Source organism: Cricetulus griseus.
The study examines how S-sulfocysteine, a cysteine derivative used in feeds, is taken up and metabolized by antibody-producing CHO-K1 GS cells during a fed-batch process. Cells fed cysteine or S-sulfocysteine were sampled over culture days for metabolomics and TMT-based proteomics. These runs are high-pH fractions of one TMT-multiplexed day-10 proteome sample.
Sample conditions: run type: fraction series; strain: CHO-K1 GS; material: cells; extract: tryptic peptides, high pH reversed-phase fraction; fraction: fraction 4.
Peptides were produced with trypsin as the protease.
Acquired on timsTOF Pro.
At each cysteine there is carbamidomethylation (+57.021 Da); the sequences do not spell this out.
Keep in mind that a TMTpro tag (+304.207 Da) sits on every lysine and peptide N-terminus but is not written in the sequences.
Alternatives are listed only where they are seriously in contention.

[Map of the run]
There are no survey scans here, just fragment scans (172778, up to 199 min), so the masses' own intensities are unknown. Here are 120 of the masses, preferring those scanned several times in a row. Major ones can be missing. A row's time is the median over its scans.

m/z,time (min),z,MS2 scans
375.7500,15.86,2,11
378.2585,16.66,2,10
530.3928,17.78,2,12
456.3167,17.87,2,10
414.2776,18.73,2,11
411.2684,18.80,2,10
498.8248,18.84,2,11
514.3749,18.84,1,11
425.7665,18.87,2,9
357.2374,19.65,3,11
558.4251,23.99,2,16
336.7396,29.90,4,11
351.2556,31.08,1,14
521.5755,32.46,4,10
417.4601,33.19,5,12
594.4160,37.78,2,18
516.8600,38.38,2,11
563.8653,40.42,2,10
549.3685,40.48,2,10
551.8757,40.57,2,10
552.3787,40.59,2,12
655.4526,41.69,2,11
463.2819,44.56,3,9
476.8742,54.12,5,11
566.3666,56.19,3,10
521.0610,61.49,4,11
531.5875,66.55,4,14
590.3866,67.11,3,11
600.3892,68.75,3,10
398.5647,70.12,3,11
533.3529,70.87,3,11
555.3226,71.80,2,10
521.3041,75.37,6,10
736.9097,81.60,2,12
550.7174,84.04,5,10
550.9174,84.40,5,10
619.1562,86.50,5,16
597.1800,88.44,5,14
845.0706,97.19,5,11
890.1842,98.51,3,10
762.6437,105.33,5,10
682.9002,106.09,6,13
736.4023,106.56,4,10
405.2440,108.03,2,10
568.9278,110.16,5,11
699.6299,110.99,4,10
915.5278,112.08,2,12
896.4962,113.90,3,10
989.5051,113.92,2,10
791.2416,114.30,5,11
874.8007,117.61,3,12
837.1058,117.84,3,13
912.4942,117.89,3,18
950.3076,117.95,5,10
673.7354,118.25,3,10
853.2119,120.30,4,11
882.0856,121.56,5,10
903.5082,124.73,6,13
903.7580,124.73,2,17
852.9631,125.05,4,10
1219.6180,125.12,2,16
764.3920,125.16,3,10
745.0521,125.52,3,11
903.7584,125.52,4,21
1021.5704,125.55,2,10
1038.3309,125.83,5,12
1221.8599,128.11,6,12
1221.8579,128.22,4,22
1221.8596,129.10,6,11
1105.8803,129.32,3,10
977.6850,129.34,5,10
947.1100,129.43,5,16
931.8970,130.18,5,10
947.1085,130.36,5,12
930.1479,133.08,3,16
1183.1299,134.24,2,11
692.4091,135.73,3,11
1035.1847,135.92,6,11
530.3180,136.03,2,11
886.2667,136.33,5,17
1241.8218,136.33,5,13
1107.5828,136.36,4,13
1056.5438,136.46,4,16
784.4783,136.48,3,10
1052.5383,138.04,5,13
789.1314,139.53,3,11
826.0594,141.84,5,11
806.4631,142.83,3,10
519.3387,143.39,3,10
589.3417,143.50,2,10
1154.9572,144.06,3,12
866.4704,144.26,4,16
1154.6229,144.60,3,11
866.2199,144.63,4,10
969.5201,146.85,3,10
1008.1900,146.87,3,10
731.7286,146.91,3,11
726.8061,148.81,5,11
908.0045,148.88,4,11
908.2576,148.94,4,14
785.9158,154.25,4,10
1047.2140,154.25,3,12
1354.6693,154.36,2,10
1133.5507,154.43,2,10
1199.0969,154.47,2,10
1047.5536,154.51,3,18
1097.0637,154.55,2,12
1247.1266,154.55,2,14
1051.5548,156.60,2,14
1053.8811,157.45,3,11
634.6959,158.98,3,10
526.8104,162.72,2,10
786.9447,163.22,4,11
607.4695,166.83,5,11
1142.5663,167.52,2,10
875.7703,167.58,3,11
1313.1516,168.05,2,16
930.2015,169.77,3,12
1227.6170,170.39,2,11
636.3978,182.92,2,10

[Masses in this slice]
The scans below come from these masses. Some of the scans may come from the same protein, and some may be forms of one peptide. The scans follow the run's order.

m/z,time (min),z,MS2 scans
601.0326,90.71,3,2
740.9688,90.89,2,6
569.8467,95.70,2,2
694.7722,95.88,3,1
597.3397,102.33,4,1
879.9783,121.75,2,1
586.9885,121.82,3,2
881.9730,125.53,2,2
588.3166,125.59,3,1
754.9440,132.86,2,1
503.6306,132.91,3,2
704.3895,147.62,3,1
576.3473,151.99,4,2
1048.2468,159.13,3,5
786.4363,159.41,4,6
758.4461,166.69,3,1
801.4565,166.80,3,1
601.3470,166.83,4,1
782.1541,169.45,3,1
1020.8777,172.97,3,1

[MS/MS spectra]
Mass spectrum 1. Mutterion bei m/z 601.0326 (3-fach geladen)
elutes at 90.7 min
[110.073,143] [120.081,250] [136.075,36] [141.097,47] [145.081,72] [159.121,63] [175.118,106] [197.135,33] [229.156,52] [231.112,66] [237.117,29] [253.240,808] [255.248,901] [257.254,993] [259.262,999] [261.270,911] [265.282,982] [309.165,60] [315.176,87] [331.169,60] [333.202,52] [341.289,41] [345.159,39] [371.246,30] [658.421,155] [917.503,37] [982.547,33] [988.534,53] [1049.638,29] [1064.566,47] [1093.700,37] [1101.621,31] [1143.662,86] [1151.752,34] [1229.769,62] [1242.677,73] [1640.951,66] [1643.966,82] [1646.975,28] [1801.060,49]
Candidate sequences:
1) KFSGDVVLTAR [90%]
Protein: Carbonyl reductase (NADPH) (CHCR2, Q924V2)
Annotation:
[110.073,143][none] [120.081,250][immonium F] [136.075,36][none] [141.097,47][none] [145.081,72][none] [159.121,63][none] [175.118,106][y1] [197.135,33][none] [229.156,52][none] [231.112,66][none] [237.117,29][none] [253.240,808][none] [255.248,901][none] [257.254,993][none] [259.262,999][none] [261.270,911][none] [265.282,982][none] [309.165,60][none] [315.176,87][none] [331.169,60][none] [333.202,52][none] [341.289,41][none] [345.159,39][none] [371.246,30][none] [658.421,155][y6] [917.503,37][y9] [982.547,33][none] [988.534,53][none] [1049.638,29][none] [1064.566,47][y10] [1093.700,37][none] [1101.621,31][none] [1143.662,86][b5] [1151.752,34][none] [1229.769,62][none] [1242.677,73][none] [1640.951,66][none] [1643.966,82][none] [1646.975,28][none] [1801.060,49][none]

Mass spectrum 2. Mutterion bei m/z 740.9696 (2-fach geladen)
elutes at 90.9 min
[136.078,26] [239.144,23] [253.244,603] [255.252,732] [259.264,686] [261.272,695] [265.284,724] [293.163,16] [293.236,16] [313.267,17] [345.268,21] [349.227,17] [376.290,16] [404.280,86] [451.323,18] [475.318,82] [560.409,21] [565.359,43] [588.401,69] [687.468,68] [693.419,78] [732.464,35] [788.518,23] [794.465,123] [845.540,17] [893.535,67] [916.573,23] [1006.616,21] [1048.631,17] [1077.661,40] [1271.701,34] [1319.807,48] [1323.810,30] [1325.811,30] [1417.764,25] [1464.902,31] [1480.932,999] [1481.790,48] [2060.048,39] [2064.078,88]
Candidate sequences:
1) VALVTGANK [90%]
Protein: Carbonyl reductase (NADPH) (CHCR2, Q924V2)
Annotation:
[136.078,26][none] [239.144,23][none] [253.244,603][none] [255.252,732][none] [259.264,686][none] [261.272,695][none] [265.284,724][none] [293.163,16][none] [293.236,16][none] [313.267,17][none] [345.268,21][none] [349.227,17][none] [376.290,16][a1] [404.280,86][b1] [451.323,18][y1] [475.318,82][b2] [560.409,21][a3] [565.359,43][y2] [588.401,69][b3] [687.468,68][b4] [693.419,78][y4] [732.464,35][none] [788.518,23][b5] [794.465,123][y5] [845.540,17][b6] [893.535,67][y6] [916.573,23][b7] [1006.616,21][y7] [1048.631,17][none] [1077.661,40][y8] [1271.701,34][none] [1319.807,48][none] [1323.810,30][none] [1325.811,30][none] [1417.764,25][none] [1464.902,31][none] [1480.932,999][parent] [1481.790,48][none] [2060.048,39][none] [2064.078,88][none]

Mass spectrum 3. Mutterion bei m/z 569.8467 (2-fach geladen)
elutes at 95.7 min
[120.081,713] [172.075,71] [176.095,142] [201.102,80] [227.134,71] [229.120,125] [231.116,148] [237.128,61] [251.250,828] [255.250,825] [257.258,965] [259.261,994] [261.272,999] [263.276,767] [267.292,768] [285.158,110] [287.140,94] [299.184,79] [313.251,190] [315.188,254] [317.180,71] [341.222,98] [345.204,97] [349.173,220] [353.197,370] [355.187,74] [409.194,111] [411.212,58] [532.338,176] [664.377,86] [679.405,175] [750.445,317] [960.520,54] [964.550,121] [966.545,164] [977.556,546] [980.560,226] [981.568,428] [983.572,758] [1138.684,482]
Candidate sequences:
1) GIGFAITR [90%]
Protein: Carbonyl reductase (NADPH) (CHCR2, Q924V2)
Annotation:
[120.081,713][immonium F] [172.075,71][none] [176.095,142][none] [201.102,80][none] [227.134,71][none] [229.120,125][none] [231.116,148][none] [237.128,61][none] [251.250,828][none] [255.250,825][none] [257.258,965][none] [259.261,994][none] [261.272,999][none] [263.276,767][none] [267.292,768][none] [285.158,110][none] [287.140,94][none] [299.184,79][none] [313.251,190][none] [315.188,254][none] [317.180,71][none] [341.222,98][none] [345.204,97][none] [349.173,220][none] [353.197,370][none] [355.187,74][none] [409.194,111][none] [411.212,58][none] [532.338,176][b3] [664.377,86][y6] [679.405,175][b4] [750.445,317][b5] [960.520,54][none] [964.550,121][none] [966.545,164][none] [977.556,546][none] [980.560,226][none] [981.568,428][none] [983.572,758][none] [1138.684,482][parent]

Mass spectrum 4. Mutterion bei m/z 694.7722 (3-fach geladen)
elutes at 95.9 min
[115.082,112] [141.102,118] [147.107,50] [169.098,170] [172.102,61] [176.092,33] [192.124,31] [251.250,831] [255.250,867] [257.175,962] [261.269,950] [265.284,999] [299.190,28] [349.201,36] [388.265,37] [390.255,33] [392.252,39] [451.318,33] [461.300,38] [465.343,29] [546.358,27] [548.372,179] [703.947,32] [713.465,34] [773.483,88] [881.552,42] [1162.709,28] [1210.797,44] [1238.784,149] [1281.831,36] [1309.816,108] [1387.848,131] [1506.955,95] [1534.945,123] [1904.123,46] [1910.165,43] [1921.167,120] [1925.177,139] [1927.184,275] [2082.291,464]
Candidate sequences:
1) GVLRPAVLQAPQPK [90%]
Protein: Ran-binding protein 3 (Ranbp3, A0A8C2MWX0)
Annotation:
[115.082,112][none] [141.102,118][none] [147.107,50][none] [169.098,170][none] [172.102,61][none] [176.092,33][none] [192.124,31][none] [251.250,831][none] [255.250,867][none] [257.175,962][none] [261.269,950][none] [265.284,999][none] [299.190,28][none] [349.201,36][none] [388.265,37][none] [390.255,33][none] [392.252,39][none] [451.318,33][y1] [461.300,38][b2] [465.343,29][none] [546.358,27][none] [548.372,179][y2] [703.947,32][b11 2+] [713.465,34][b4-NH3] [773.483,88][y4] [881.552,42][b6-NH3] [1162.709,28][none] [1210.797,44][a9] [1238.784,149][b9] [1281.831,36][a10] [1309.816,108][b10] [1387.848,131][none] [1506.955,95][none] [1534.945,123][b12] [1904.123,46][none] [1910.165,43][none] [1921.167,120][none] [1925.177,139][none] [1927.184,275][none] [2082.291,464][parent]

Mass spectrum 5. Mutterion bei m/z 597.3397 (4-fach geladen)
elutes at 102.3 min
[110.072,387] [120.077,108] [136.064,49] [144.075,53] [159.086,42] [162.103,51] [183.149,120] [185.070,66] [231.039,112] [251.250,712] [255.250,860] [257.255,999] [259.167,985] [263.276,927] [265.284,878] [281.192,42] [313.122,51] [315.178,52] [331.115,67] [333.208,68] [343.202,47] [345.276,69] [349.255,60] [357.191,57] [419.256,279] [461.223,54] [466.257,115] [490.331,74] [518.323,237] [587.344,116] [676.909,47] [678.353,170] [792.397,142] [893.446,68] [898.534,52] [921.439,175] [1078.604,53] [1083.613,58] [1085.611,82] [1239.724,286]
Candidate sequences:
1) NVCNELLPIMKPHGR [99%]
Protein: a variant or close relative of Carbonyl reductase (NADPH) (CHCR2, Q924V2)
Annotation:
[110.072,387][immonium H] [120.077,108][none] [136.064,49][none] [144.075,53][none] [159.086,42][none] [162.103,51][none] [183.149,120][none] [185.070,66][none] [231.039,112][none] [251.250,712][none] [255.250,860][none] [257.255,999][none] [259.167,985][none] [263.276,927][none] [265.284,878][none] [281.192,42][none] [313.122,51][none] [315.178,52][none] [331.115,67][none] [333.208,68][none] [343.202,47][none] [345.276,69][none] [349.255,60][none] [357.191,57][none] [419.256,279][b1] [461.223,54][none] [466.257,115][none] [490.331,74][a2] [518.323,237][b2] [587.344,116][none] [676.909,47][y9 2+] [678.353,170][b3] [792.397,142][b4] [893.446,68][a5] [898.534,52][none] [921.439,175][b5] [1078.604,53][none] [1083.613,58][none] [1085.611,82][none] [1239.724,286][y8]

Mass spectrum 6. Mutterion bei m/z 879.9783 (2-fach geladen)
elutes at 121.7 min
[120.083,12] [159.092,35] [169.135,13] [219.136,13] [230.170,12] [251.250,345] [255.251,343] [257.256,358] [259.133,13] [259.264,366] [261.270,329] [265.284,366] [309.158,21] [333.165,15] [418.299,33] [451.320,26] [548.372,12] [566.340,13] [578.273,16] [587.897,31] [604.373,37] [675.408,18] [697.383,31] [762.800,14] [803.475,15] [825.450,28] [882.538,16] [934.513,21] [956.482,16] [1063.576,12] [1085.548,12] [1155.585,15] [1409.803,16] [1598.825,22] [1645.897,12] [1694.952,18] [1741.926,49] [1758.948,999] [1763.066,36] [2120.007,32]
Candidate sequences:
1) LWAQMQMDK [90%]
Protein: Ran-binding protein 3 (Ranbp3, A0A8C2MWX0)
Annotation:
[120.083,12][none] [159.092,35][immonium W] [169.135,13][none] [219.136,13][none] [230.170,12][none] [251.250,345][none] [255.251,343][none] [257.256,358][none] [259.133,13][none] [259.264,366][none] [261.270,329][none] [265.284,366][none] [309.158,21][none] [333.165,15][none] [418.299,33][b1] [451.320,26][y1] [548.372,12][none] [566.340,13][y2] [578.273,16][none] [587.897,31][none] [604.373,37][b2] [675.408,18][b3] [697.383,31][y3] [762.800,14][none] [803.475,15][b4] [825.450,28][y4] [882.538,16][none] [934.513,21][b5] [956.482,16][y5] [1063.576,12][none] [1085.548,12][none] [1155.585,15][y7] [1409.803,16][none] [1598.825,22][none] [1645.897,12][none] [1694.952,18][none] [1741.926,49][none] [1758.948,999][parent] [1763.066,36][none] [2120.007,32][none]

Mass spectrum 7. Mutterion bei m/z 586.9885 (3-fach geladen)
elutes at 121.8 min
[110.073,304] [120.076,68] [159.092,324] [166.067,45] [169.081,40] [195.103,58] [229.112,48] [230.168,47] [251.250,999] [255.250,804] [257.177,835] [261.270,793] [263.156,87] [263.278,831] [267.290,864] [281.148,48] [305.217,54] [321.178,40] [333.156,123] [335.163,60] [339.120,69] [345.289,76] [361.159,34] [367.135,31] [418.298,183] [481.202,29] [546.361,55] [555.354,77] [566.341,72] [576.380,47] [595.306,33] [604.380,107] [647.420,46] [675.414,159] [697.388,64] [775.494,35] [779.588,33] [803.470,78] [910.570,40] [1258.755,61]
The same neutral mass as scan 6, in a different charge state and at about the same time. Shared peaks include scan 6's b1, b2, b3, b4, y2 and y3.
Candidate sequences:
1) LWAQMQMDK [90%]
Protein: Ran-binding protein 3 (Ranbp3, A0A8C2MWX0)
Annotation:
[110.073,304][none] [120.076,68][none] [159.092,324][immonium W] [166.067,45][none] [169.081,40][none] [195.103,58][none] [229.112,48][none] [230.168,47][none] [251.250,999][none] [255.250,804][none] [257.177,835][none] [261.270,793][none] [263.156,87][none] [263.278,831][none] [267.290,864][none] [281.148,48][none] [305.217,54][none] [321.178,40][none] [333.156,123][none] [335.163,60][none] [339.120,69][none] [345.289,76][none] [361.159,34][none] [367.135,31][none] [418.298,183][b1] [481.202,29][none] [546.361,55][none] [555.354,77][none] [566.341,72][y2] [576.380,47][a2] [595.306,33][none] [604.380,107][b2] [647.420,46][a3] [675.414,159][b3] [697.388,64][y3] [775.494,35][none] [779.588,33][none] [803.470,78][b4] [910.570,40][none] [1258.755,61][none]

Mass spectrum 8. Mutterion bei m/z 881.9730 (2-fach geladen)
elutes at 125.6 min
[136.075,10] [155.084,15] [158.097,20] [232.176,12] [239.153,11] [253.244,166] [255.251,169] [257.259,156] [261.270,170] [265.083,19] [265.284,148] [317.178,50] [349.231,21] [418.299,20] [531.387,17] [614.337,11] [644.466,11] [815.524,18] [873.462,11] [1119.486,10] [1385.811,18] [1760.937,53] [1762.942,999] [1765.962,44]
Candidate sequences:
1) ILLNACCPGWVR [90%]
Protein: Carbonyl reductase (NADPH) (CHCR2, Q924V2)
Annotation:
[136.075,10][none] [155.084,15][none] [158.097,20][none] [232.176,12][none] [239.153,11][none] [253.244,166][none] [255.251,169][none] [257.259,156][none] [261.270,170][none] [265.083,19][none] [265.284,148][none] [317.178,50][none] [349.231,21][none] [418.299,20][b1] [531.387,17][b2] [614.337,11][y5] [644.466,11][b3] [815.524,18][none] [873.462,11][parent-NH3 2+] [1119.486,10][y9] [1385.811,18][none] [1760.937,53][none] [1762.942,999][parent] [1765.962,44][none]

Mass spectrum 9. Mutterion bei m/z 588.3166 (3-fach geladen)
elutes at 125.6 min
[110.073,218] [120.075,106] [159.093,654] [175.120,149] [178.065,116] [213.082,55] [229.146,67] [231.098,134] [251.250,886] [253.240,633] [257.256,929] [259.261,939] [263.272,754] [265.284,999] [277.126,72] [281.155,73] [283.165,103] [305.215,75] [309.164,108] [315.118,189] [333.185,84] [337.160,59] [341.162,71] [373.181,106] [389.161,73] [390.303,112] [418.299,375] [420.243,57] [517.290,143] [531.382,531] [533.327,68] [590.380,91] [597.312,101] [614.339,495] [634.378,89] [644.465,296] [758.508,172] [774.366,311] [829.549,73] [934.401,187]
The same neutral mass as scan 8, in a different charge state and at about the same time. Recurring here: that scan's b1, b2, b3 and y5.
Candidate sequences:
1) ILLNACCPGWVR [99%]
Protein: Carbonyl reductase (NADPH) (CHCR2, Q924V2)
Annotation:
[110.073,218][none] [120.075,106][none] [159.093,654][immonium W] [175.120,149][y1] [178.065,116][none] [213.082,55][none] [229.146,67][none] [231.098,134][none] [251.250,886][none] [253.240,633][none] [257.256,929][none] [259.261,939][none] [263.272,754][none] [265.284,999][none] [277.126,72][none] [281.155,73][none] [283.165,103][none] [305.215,75][tag ion] [309.164,108][none] [315.118,189][none] [333.185,84][none] [337.160,59][none] [341.162,71][int. PGW] [373.181,106][none] [389.161,73][none] [390.303,112][a1] [418.299,375][b1] [420.243,57][none] [517.290,143][y4] [531.382,531][b2] [533.327,68][none] [590.380,91][none] [597.312,101][y5-NH3] [614.339,495][y5] [634.378,89][none] [644.465,296][b3] [758.508,172][b4] [774.366,311][y6] [829.549,73][b5] [934.401,187][y7]

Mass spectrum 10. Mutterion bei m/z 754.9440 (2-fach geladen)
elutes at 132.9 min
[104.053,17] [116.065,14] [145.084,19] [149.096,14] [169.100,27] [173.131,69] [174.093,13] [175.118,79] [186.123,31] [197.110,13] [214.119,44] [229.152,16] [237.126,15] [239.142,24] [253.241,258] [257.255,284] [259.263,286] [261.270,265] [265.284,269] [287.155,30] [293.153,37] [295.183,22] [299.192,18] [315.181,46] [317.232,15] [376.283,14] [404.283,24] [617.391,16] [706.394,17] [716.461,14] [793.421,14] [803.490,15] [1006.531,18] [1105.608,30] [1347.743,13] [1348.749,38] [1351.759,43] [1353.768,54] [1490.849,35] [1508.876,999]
Candidate sequences:
1) VVNVSSMLSLR [90%]
Protein: Carbonyl reductase (NADPH) (CHCR2, Q924V2)
Annotation:
[104.053,17][immonium M] [116.065,14][none] [145.084,19][none] [149.096,14][none] [169.100,27][none] [173.131,69][none] [174.093,13][none] [175.118,79][y1] [186.123,31][none] [197.110,13][none] [214.119,44][none] [229.152,16][none] [237.126,15][none] [239.142,24][none] [253.241,258][none] [257.255,284][none] [259.263,286][none] [261.270,265][none] [265.284,269][none] [287.155,30][none] [293.153,37][none] [295.183,22][none] [299.192,18][none] [315.181,46][none] [317.232,15][none] [376.283,14][a1] [404.283,24][b1] [617.391,16][b3] [706.394,17][y6] [716.461,14][b4] [793.421,14][y7] [803.490,15][b5] [1006.531,18][y9] [1105.608,30][y10] [1347.743,13][none] [1348.749,38][none] [1351.759,43][none] [1353.768,54][none] [1490.849,35][none] [1508.876,999][parent]

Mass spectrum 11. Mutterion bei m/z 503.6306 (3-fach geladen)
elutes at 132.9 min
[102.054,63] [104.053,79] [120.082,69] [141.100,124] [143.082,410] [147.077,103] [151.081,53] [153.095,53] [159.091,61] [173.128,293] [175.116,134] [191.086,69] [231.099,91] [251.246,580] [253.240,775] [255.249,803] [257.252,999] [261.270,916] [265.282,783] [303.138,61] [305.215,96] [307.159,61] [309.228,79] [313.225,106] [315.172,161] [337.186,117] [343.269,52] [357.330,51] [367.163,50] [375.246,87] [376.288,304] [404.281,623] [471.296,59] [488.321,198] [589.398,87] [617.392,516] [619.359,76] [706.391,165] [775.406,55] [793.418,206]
Same neutral mass as scan 10, at another charge and at about the same time. Recurring here: that scan's b1, b3, y1, y6 and y7.
Candidate sequences:
1) VVNVSSMLSLR [99%]
Protein: Carbonyl reductase (NADPH) (CHCR2, Q924V2)
Annotation:
[102.054,63][none] [104.053,79][immonium M] [120.082,69][none] [141.100,124][none] [143.082,410][none] [147.077,103][none] [151.081,53][none] [153.095,53][none] [159.091,61][none] [173.128,293][none] [175.116,134][y1] [191.086,69][none] [231.099,91][none] [251.246,580][none] [253.240,775][none] [255.249,803][none] [257.252,999][none] [261.270,916][none] [265.282,783][none] [303.138,61][none] [305.215,96][tag ion] [307.159,61][none] [309.228,79][none] [313.225,106][none] [315.172,161][none] [337.186,117][none] [343.269,52][none] [357.330,51][none] [367.163,50][none] [375.246,87][none] [376.288,304][a1] [404.281,623][b1] [471.296,59][y4-NH3] [488.321,198][y4] [589.398,87][a3] [617.392,516][b3] [619.359,76][y5] [706.391,165][y6] [775.406,55][y7-H2O] [793.418,206][y7]

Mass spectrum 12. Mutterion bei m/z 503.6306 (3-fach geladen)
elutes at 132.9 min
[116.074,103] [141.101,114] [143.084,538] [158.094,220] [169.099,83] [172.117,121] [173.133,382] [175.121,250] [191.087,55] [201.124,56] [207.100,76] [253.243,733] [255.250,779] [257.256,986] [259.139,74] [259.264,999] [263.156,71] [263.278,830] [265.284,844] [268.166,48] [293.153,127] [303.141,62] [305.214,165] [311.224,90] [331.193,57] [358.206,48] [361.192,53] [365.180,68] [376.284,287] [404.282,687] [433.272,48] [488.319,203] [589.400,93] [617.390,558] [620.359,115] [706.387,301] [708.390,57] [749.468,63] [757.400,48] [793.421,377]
Same precursor as scan 11 and at about the same time. The peaks in common include scan 11's b1, b3, y1, y4, y6 and y7.
Candidate sequences:
1) VVNVSSMLSLR [99%]
Protein: Carbonyl reductase (NADPH) (CHCR2, Q924V2)
Annotation:
[116.074,103][none] [141.101,114][none] [143.084,538][none] [158.094,220][y1-NH3] [169.099,83][none] [172.117,121][none] [173.133,382][none] [175.121,250][y1] [191.087,55][none] [201.124,56][none] [207.100,76][none] [253.243,733][none] [255.250,779][none] [257.256,986][none] [259.139,74][none] [259.264,999][none] [263.156,71][none] [263.278,830][none] [265.284,844][none] [268.166,48][none] [293.153,127][none] [303.141,62][none] [305.214,165][tag ion] [311.224,90][none] [331.193,57][none] [358.206,48][y3-NH3] [361.192,53][none] [365.180,68][none] [376.284,287][a1] [404.282,687][b1] [433.272,48][none] [488.319,203][y4] [589.400,93][a3] [617.390,558][b3] [620.359,115][none] [706.387,301][y6] [708.390,57][none] [749.468,63][none] [757.400,48][none] [793.421,377][y7]

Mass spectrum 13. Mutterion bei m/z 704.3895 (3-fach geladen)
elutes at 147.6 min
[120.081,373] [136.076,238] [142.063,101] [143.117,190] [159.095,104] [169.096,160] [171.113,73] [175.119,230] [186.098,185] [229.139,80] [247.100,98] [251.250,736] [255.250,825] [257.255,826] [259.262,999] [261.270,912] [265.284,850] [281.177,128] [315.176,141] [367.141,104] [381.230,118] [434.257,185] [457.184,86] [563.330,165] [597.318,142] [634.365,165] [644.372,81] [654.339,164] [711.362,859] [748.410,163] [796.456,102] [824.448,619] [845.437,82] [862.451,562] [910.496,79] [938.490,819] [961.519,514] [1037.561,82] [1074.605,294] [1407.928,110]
Candidate sequences:
1) EYGGLNVLVNNAGIAFR [99%]
Protein: a variant or close relative of Carbonyl reductase (NADPH) (CHCR2, Q924V2)
Annotation:
[120.081,373][immonium F] [136.076,238][immonium Y] [142.063,101][none] [143.117,190][int. GL-CO] [159.095,104][none] [169.096,160][none] [171.113,73][int. GL] [175.119,230][y1] [186.098,185][none] [229.139,80][none] [247.100,98][none] [251.250,736][none] [255.250,825][none] [257.255,826][none] [259.262,999][none] [261.270,912][none] [265.284,850][none] [281.177,128][none] [315.176,141][none] [367.141,104][none] [381.230,118][none] [434.257,185][b1] [457.184,86][none] [563.330,165][y5] [597.318,142][b2] [634.365,165][y6] [644.372,81][none] [654.339,164][b3] [711.362,859][b4] [748.410,163][y7] [796.456,102][a5] [824.448,619][b5] [845.437,82][none] [862.451,562][y8] [910.496,79][a6] [938.490,819][b6] [961.519,514][y9] [1037.561,82][b7] [1074.605,294][y10] [1407.928,110][none]

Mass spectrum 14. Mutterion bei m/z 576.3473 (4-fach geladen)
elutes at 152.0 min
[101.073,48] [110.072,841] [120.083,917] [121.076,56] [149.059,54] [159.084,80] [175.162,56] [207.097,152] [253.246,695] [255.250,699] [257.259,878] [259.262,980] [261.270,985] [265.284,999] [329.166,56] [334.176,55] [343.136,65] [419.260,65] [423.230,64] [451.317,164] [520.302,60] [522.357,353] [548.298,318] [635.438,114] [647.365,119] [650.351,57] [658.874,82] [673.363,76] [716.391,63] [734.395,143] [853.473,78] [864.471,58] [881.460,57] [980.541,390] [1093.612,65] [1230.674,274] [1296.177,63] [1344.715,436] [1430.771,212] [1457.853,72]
Candidate sequences:
1) NEVSFVIHNLPIIAK [99%]
Protein: Selenide, water dikinase 2 (Sephs2, A0A9J7CHC2)
Annotation:
[101.073,48][none] [110.072,841][immonium H] [120.083,917][immonium F] [121.076,56][none] [149.059,54][none] [159.084,80][none] [175.162,56][none] [207.097,152][none] [253.246,695][none] [255.250,699][none] [257.259,878][none] [259.262,980][none] [261.270,985][none] [265.284,999][none] [329.166,56][none] [334.176,55][int. VSF] [343.136,65][none] [419.260,65][b1] [423.230,64][none] [451.317,164][y1] [520.302,60][a2] [522.357,353][y2] [548.298,318][b2] [635.438,114][y3] [647.365,119][b3] [650.351,57][none] [658.874,82][none] [673.363,76][none] [716.391,63][b4-H2O] [734.395,143][b4] [853.473,78][a5] [864.471,58][none] [881.460,57][b5] [980.541,390][b6] [1093.612,65][b7] [1230.674,274][b8] [1296.177,63][none] [1344.715,436][b9] [1430.771,212][none] [1457.853,72][none]

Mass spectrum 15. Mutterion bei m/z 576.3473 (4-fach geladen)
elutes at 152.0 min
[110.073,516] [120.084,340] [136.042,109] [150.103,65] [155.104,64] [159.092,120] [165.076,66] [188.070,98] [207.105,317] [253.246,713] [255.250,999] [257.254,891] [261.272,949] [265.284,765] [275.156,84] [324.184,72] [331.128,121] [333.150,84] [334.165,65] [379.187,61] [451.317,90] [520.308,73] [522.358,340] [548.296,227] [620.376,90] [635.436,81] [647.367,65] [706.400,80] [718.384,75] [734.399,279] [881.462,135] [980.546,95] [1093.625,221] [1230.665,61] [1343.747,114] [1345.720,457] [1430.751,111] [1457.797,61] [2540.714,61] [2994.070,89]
The same precursor as scan 14 and at about the same time. Recurring here: scan 14's b4, b5, b6, b7, b8, y1, y2 and y3.
Candidate sequences:
1) NEVSFVIHNLPIIAK [99%]
Protein: Selenide, water dikinase 2 (Sephs2, A0A9J7CHC2)
Annotation:
[110.073,516][immonium H] [120.084,340][none] [136.042,109][none] [150.103,65][none] [155.104,64][none] [159.092,120][none] [165.076,66][none] [188.070,98][none] [207.105,317][none] [253.246,713][none] [255.250,999][none] [257.254,891][none] [261.272,949][none] [265.284,765][none] [275.156,84][none] [324.184,72][none] [331.128,121][none] [333.150,84][none] [334.165,65][none] [379.187,61][none] [451.317,90][y1] [520.308,73][a2] [522.358,340][y2] [548.296,227][b2] [620.376,90][none] [635.436,81][y3] [647.367,65][b3] [706.400,80][a4] [718.384,75][none] [734.399,279][b4] [881.462,135][b5] [980.546,95][b6] [1093.625,221][b7] [1230.665,61][b8] [1343.747,114][none] [1345.720,457][none] [1430.751,111][none] [1457.797,61][b10] [2540.714,61][none] [2994.070,89][none]

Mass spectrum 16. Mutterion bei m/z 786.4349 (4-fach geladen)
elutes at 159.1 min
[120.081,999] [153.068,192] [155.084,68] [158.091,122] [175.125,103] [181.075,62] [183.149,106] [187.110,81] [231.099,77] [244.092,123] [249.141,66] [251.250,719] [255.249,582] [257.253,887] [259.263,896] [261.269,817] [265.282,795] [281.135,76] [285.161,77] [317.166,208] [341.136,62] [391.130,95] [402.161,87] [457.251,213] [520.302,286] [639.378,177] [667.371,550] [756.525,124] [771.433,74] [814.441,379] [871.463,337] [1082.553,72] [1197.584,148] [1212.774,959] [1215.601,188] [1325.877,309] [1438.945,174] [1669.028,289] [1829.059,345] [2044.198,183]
Candidate sequences:
1) TNFFGTQDVCTELLPLIKPQGR [99%]
Protein: Carbonyl reductase (NADPH) (CHCR2, Q924V2)
Annotation:
[120.081,999][immonium F] [153.068,192][none] [155.084,68][none] [158.091,122][y1-NH3] [175.125,103][none] [181.075,62][none] [183.149,106][none] [187.110,81][none] [231.099,77][int. TE] [244.092,123][int. QD] [249.141,66][none] [251.250,719][none] [255.249,582][none] [257.253,887][none] [259.263,896][none] [261.269,817][none] [265.282,795][none] [281.135,76][none] [285.161,77][none] [317.166,208][none] [341.136,62][none] [391.130,95][int. CTE] [402.161,87][int. GTQD] [457.251,213][y4] [520.302,286][b2] [639.378,177][a3] [667.371,550][b3] [756.525,124][int. PLIK] [771.433,74][none] [814.441,379][b4] [871.463,337][b5] [1082.553,72][b7-H2O] [1197.584,148][b8-H2O] [1212.774,959][y8] [1215.601,188][b8] [1325.877,309][none] [1438.945,174][y10] [1669.028,289][y12] [1829.059,345][y13] [2044.198,183][none]

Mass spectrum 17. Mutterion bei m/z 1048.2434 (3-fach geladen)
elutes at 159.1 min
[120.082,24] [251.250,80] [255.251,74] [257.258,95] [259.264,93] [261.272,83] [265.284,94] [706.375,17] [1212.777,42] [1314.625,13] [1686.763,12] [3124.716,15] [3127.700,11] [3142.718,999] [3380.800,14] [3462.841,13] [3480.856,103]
Candidate sequences:
1) TNFFGTQDVCTELLPLIKPQGR [60%]
Protein: Carbonyl reductase (NADPH) (CHCR2, Q924V2), if the peptide is right
Annotation:
[120.082,24][immonium F] [251.250,80][none] [255.251,74][none] [257.258,95][none] [259.264,93][none] [261.272,83][none] [265.284,94][none] [706.375,17][none] [1212.777,42][y8] [1314.625,13][none] [1686.763,12][b12-H2O] [3124.716,15][none] [3127.700,11][none] [3142.718,999][parent] [3380.800,14][none] [3462.841,13][none] [3480.856,103][none]

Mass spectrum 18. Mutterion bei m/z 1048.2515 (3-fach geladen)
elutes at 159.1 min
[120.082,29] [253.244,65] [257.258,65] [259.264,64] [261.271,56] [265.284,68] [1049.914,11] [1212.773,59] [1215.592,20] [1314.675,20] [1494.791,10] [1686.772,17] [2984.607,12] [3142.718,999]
Candidate sequences:
1) TNFFGTQDVCTELLPLIKPQGR [60%]
Protein: Carbonyl reductase (NADPH) (CHCR2, Q924V2), if the peptide is right
Annotation:
[120.082,29][immonium F] [253.244,65][none] [257.258,65][none] [259.264,64][none] [261.271,56][none] [265.284,68][none] [1049.914,11][none] [1212.773,59][y8] [1215.592,20][b8] [1314.675,20][b9] [1494.791,10][none] [1686.772,17][b12-H2O] [2984.607,12][none] [3142.718,999][parent]

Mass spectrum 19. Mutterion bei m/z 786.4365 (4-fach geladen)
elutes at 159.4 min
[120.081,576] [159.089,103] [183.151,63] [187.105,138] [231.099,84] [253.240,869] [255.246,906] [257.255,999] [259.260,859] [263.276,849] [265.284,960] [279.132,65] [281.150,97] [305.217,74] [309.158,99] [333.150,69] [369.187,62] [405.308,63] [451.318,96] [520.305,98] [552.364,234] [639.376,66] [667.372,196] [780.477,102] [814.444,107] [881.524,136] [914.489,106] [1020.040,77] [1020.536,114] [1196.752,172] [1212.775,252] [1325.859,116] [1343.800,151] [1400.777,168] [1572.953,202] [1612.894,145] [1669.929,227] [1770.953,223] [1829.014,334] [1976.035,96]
Same precursor as scan 16 and at about the same time. Recurring here: that scan's b2, b3, b4 and y8.
Candidate sequences:
1) TNFFGTQDVCTELLPLIKPQGR [60%]
Protein: Carbonyl reductase (NADPH) (CHCR2, Q924V2), if the peptide is right
Annotation:
[120.081,576][immonium F] [159.089,103][none] [183.151,63][none] [187.105,138][none] [231.099,84][none] [253.240,869][none] [255.246,906][none] [257.255,999][none] [259.260,859][none] [263.276,849][none] [265.284,960][none] [279.132,65][none] [281.150,97][none] [305.217,74][tag ion] [309.158,99][none] [333.150,69][none] [369.187,62][none] [405.308,63][none] [451.318,96][none] [520.305,98][b2] [552.364,234][none] [639.376,66][a3] [667.372,196][b3] [780.477,102][none] [814.444,107][b4] [881.524,136][none] [914.489,106][none] [1020.040,77][none] [1020.536,114][none] [1196.752,172][none] [1212.775,252][y8] [1325.859,116][y9] [1343.800,151][none] [1400.777,168][none] [1572.953,202][none] [1612.894,145][none] [1669.929,227][none] [1770.953,223][none] [1829.014,334][none] [1976.035,96][none]

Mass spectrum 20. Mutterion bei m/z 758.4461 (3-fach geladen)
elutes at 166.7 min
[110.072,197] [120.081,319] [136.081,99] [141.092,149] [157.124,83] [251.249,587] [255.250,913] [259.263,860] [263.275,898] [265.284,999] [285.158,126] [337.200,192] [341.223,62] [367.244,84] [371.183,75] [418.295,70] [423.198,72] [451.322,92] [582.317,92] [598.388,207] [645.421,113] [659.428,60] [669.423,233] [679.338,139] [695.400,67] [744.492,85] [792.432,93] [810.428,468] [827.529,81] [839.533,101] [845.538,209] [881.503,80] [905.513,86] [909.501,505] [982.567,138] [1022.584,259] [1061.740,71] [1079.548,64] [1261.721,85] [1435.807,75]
Candidate sequences:
1) YGGLDVLINNAGIAFK [99%]
Protein: Carbonyl reductase (NADPH) (CHCR2, Q924V2)
Annotation:
[110.072,197][none] [120.081,319][immonium F] [136.081,99][none] [141.092,149][none] [157.124,83][none] [251.249,587][none] [255.250,913][none] [259.263,860][none] [263.275,898][none] [265.284,999][none] [285.158,126][none] [337.200,192][none] [341.223,62][none] [367.244,84][none] [371.183,75][none] [418.295,70][none] [423.198,72][none] [451.322,92][y1] [582.317,92][b3] [598.388,207][y2] [645.421,113][none] [659.428,60][none] [669.423,233][y3] [679.338,139][none] [695.400,67][b4] [744.492,85][none] [792.432,93][b5-H2O] [810.428,468][b5] [827.529,81][none] [839.533,101][y5] [845.538,209][none] [881.503,80][a6] [905.513,86][none] [909.501,505][b6] [982.567,138][none] [1022.584,259][b7] [1061.740,71][none] [1079.548,64][none] [1261.721,85][none] [1435.807,75][none]

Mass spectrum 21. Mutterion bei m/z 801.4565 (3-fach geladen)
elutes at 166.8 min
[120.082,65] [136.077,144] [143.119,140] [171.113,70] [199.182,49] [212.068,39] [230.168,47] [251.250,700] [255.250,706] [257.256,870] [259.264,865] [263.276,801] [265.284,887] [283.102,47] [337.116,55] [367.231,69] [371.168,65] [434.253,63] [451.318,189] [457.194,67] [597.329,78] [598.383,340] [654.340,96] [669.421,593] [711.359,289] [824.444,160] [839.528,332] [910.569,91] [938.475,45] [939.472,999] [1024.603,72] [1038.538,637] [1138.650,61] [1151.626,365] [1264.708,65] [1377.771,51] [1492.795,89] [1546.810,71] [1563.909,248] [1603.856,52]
Against scan 20, the neutral mass is about 129.03 Da heavier. Shared peaks include that scan's y1, y2, y3 and y5. Shifted by that mass: scan 20's b3 to 711.359 (b4 here), b4 to 824.444 (b5 here), b5 to 939.472 (b6 here), b6 to 1038.538 (b7 here), b7 to 1151.626 (b8 here).
Candidate sequences:
1) EYGGLDVLINNAGIAFK [99%]
Protein: Carbonyl reductase (NADPH) (CHCR2, Q924V2)
Annotation:
[120.082,65][immonium F] [136.077,144][immonium Y] [143.119,140][int. GL-CO] [171.113,70][int. GL] [199.182,49][none] [212.068,39][none] [230.168,47][none] [251.250,700][none] [255.250,706][none] [257.256,870][none] [259.264,865][none] [263.276,801][none] [265.284,887][none] [283.102,47][none] [337.116,55][none] [367.231,69][none] [371.168,65][none] [434.253,63][b1] [451.318,189][y1] [457.194,67][none] [597.329,78][none] [598.383,340][y2] [654.340,96][b3] [669.421,593][y3] [711.359,289][b4] [824.444,160][b5] [839.528,332][y5] [910.569,91][y6] [938.475,45][none] [939.472,999][b6] [1024.603,72][y7] [1038.538,637][b7] [1138.650,61][y8] [1151.626,365][b8] [1264.708,65][b9] [1377.771,51][none] [1492.795,89][b11] [1546.810,71][b12-NH3] [1563.909,248][none] [1603.856,52][none]

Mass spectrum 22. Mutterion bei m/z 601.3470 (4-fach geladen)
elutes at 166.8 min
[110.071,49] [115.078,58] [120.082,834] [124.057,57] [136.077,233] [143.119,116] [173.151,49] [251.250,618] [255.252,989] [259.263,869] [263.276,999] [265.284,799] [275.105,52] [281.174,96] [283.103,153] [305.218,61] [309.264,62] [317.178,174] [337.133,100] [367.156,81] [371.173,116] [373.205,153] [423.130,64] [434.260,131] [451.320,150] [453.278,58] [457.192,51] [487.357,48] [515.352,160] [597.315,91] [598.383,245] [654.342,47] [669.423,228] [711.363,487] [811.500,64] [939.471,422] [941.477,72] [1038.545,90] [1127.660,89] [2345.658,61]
Same neutral mass as scan 21, in a different charge state and at about the same time. Recurring here: that scan's b1, b3, b4, b6, b7, y1, y2 and y3.
Candidate sequences:
1) EYGGLDVLINNAGIAFK [99%]
Protein: Carbonyl reductase (NADPH) (CHCR2, Q924V2)
Annotation:
[110.071,49][none] [115.078,58][none] [120.082,834][immonium F] [124.057,57][none] [136.077,233][immonium Y] [143.119,116][none] [173.151,49][none] [251.250,618][none] [255.252,989][none] [259.263,869][none] [263.276,999][none] [265.284,799][none] [275.105,52][none] [281.174,96][none] [283.103,153][none] [305.218,61][none] [309.264,62][none] [317.178,174][none] [337.133,100][none] [367.156,81][none] [371.173,116][none] [373.205,153][none] [423.130,64][none] [434.260,131][b1] [451.320,150][y1] [453.278,58][none] [457.192,51][none] [487.357,48][none] [515.352,160][none] [597.315,91][b2] [598.383,245][y2] [654.342,47][b3] [669.423,228][y3] [711.363,487][b4] [811.500,64][none] [939.471,422][b6] [941.477,72][none] [1038.545,90][b7] [1127.660,89][none] [2345.658,61][none]

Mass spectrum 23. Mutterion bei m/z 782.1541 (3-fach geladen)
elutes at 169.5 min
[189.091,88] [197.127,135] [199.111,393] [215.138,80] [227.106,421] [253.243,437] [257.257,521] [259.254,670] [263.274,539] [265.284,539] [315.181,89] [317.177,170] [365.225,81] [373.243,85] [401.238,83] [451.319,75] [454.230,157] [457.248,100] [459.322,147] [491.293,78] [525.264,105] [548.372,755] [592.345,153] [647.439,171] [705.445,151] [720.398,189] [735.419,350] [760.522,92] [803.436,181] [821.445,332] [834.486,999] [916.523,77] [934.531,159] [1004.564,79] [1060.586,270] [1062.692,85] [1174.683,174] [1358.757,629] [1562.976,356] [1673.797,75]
Candidate sequences:
1) TSLEVPEINALLLVPK [99%]
Protein: THO complex subunit 6 homolog (Thoc6, G3I021)
Annotation:
[189.091,88][none] [197.127,135][none] [199.111,393][none] [215.138,80][none] [227.106,421][none] [253.243,437][none] [257.257,521][none] [259.254,670][none] [263.274,539][none] [265.284,539][none] [315.181,89][none] [317.177,170][none] [365.225,81][none] [373.243,85][none] [401.238,83][none] [451.319,75][y1] [454.230,157][int. PEIN] [457.248,100][none] [459.322,147][none] [491.293,78][none] [525.264,105][int. PEINA] [548.372,755][y2] [592.345,153][none] [647.439,171][y3] [705.445,151][none] [720.398,189][none] [735.419,350][b4] [760.522,92][y4] [803.436,181][none] [821.445,332][none] [834.486,999][b5] [916.523,77][none] [934.531,159][none] [1004.564,79][none] [1060.586,270][b7] [1062.692,85][none] [1174.683,174][none] [1358.757,629][b10] [1562.976,356][none] [1673.797,75][none]

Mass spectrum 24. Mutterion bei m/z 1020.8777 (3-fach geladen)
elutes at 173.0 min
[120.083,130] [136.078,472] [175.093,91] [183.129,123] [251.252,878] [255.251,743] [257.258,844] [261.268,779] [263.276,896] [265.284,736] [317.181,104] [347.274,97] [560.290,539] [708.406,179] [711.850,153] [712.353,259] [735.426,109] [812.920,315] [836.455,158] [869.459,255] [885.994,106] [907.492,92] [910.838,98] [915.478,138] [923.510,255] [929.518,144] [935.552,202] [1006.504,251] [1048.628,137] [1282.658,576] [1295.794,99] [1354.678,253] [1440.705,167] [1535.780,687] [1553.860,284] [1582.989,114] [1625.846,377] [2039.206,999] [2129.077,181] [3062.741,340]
Candidate sequences:
1) SQGPTCALYASLALLSSLSQKPC [90%]
Protein: Gasdermin-D (H671_2g6376, A0A061IHU2)
Annotation:
[120.083,130][none] [136.078,472][immonium Y] [175.093,91][none] [183.129,123][none] [251.252,878][none] [255.251,743][none] [257.258,844][none] [261.268,779][none] [263.276,896][none] [265.284,736][none] [317.181,104][none] [347.274,97][none] [560.290,539][b3-NH3] [708.406,179][y3] [711.850,153][none] [712.353,259][none] [735.426,109][none] [812.920,315][none] [836.455,158][y4] [869.459,255][none] [885.994,106][none] [907.492,92][none] [910.838,98][none] [915.478,138][none] [923.510,255][y5] [929.518,144][none] [935.552,202][none] [1006.504,251][b7] [1048.628,137][none] [1282.658,576][b9] [1295.794,99][none] [1354.678,253][none] [1440.705,167][b11] [1535.780,687][b12-H2O] [1553.860,284][none] [1582.989,114][none] [1625.846,377][none] [2039.206,999][none] [2129.077,181][none] [3062.741,340][none]

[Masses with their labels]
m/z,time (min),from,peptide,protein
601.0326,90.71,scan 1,KFSGDVVLTAR,CHCR2
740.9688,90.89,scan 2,VALVTGANK,CHCR2
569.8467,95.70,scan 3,GIGFAITR,CHCR2
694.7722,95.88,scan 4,GVLRPAVLQAPQPK,Ranbp3
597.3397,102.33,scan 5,NVCNELLPIMKPHGR,a variant or close relative of CHCR2
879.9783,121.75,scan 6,LWAQMQMDK,Ranbp3
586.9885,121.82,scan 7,LWAQMQMDK,Ranbp3
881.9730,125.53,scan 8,ILLNACCPGWVR,CHCR2
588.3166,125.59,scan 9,ILLNACCPGWVR,CHCR2
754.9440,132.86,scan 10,VVNVSSMLSLR,CHCR2
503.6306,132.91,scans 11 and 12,VVNVSSMLSLR,CHCR2
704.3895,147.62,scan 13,EYGGLNVLVNNAGIAFR,a variant or close relative of CHCR2
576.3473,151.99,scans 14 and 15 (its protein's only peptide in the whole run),NEVSFVIHNLPIIAK,Sephs2 (rests on one peptide)
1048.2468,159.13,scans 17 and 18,TNFFGTQDVCTELLPLIKPQGR (uncertain),"CHCR2, if the peptide is right"
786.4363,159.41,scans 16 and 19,TNFFGTQDVCTELLPLIKPQGR,CHCR2
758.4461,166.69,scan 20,YGGLDVLINNAGIAFK,CHCR2
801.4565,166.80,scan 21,EYGGLDVLINNAGIAFK,CHCR2
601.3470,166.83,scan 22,EYGGLDVLINNAGIAFK,CHCR2
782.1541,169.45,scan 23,TSLEVPEINALLLVPK,Thoc6
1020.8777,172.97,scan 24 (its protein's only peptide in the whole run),SQGPTCALYASLALLSSLSQKPC,Gasdermin-D (A0A061IHU2) (rests on one peptide)

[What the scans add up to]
- Scans 1, 2, 3, 5, 8, 9, 10, 11, 12, 13, 16, 20, 21 and 22: 10 peptides of Carbonyl reductase (NADPH) (CHCR2, Q924V2) or of its close relatives. Scans 17, 18 and 19 may belong here too.
- Scans 4, 6 and 7: 2 peptides of Ran-binding protein 3 (Ranbp3, A0A8C2MWX0). These scans cover residues 164-177 and 450-458 of its 558 residues.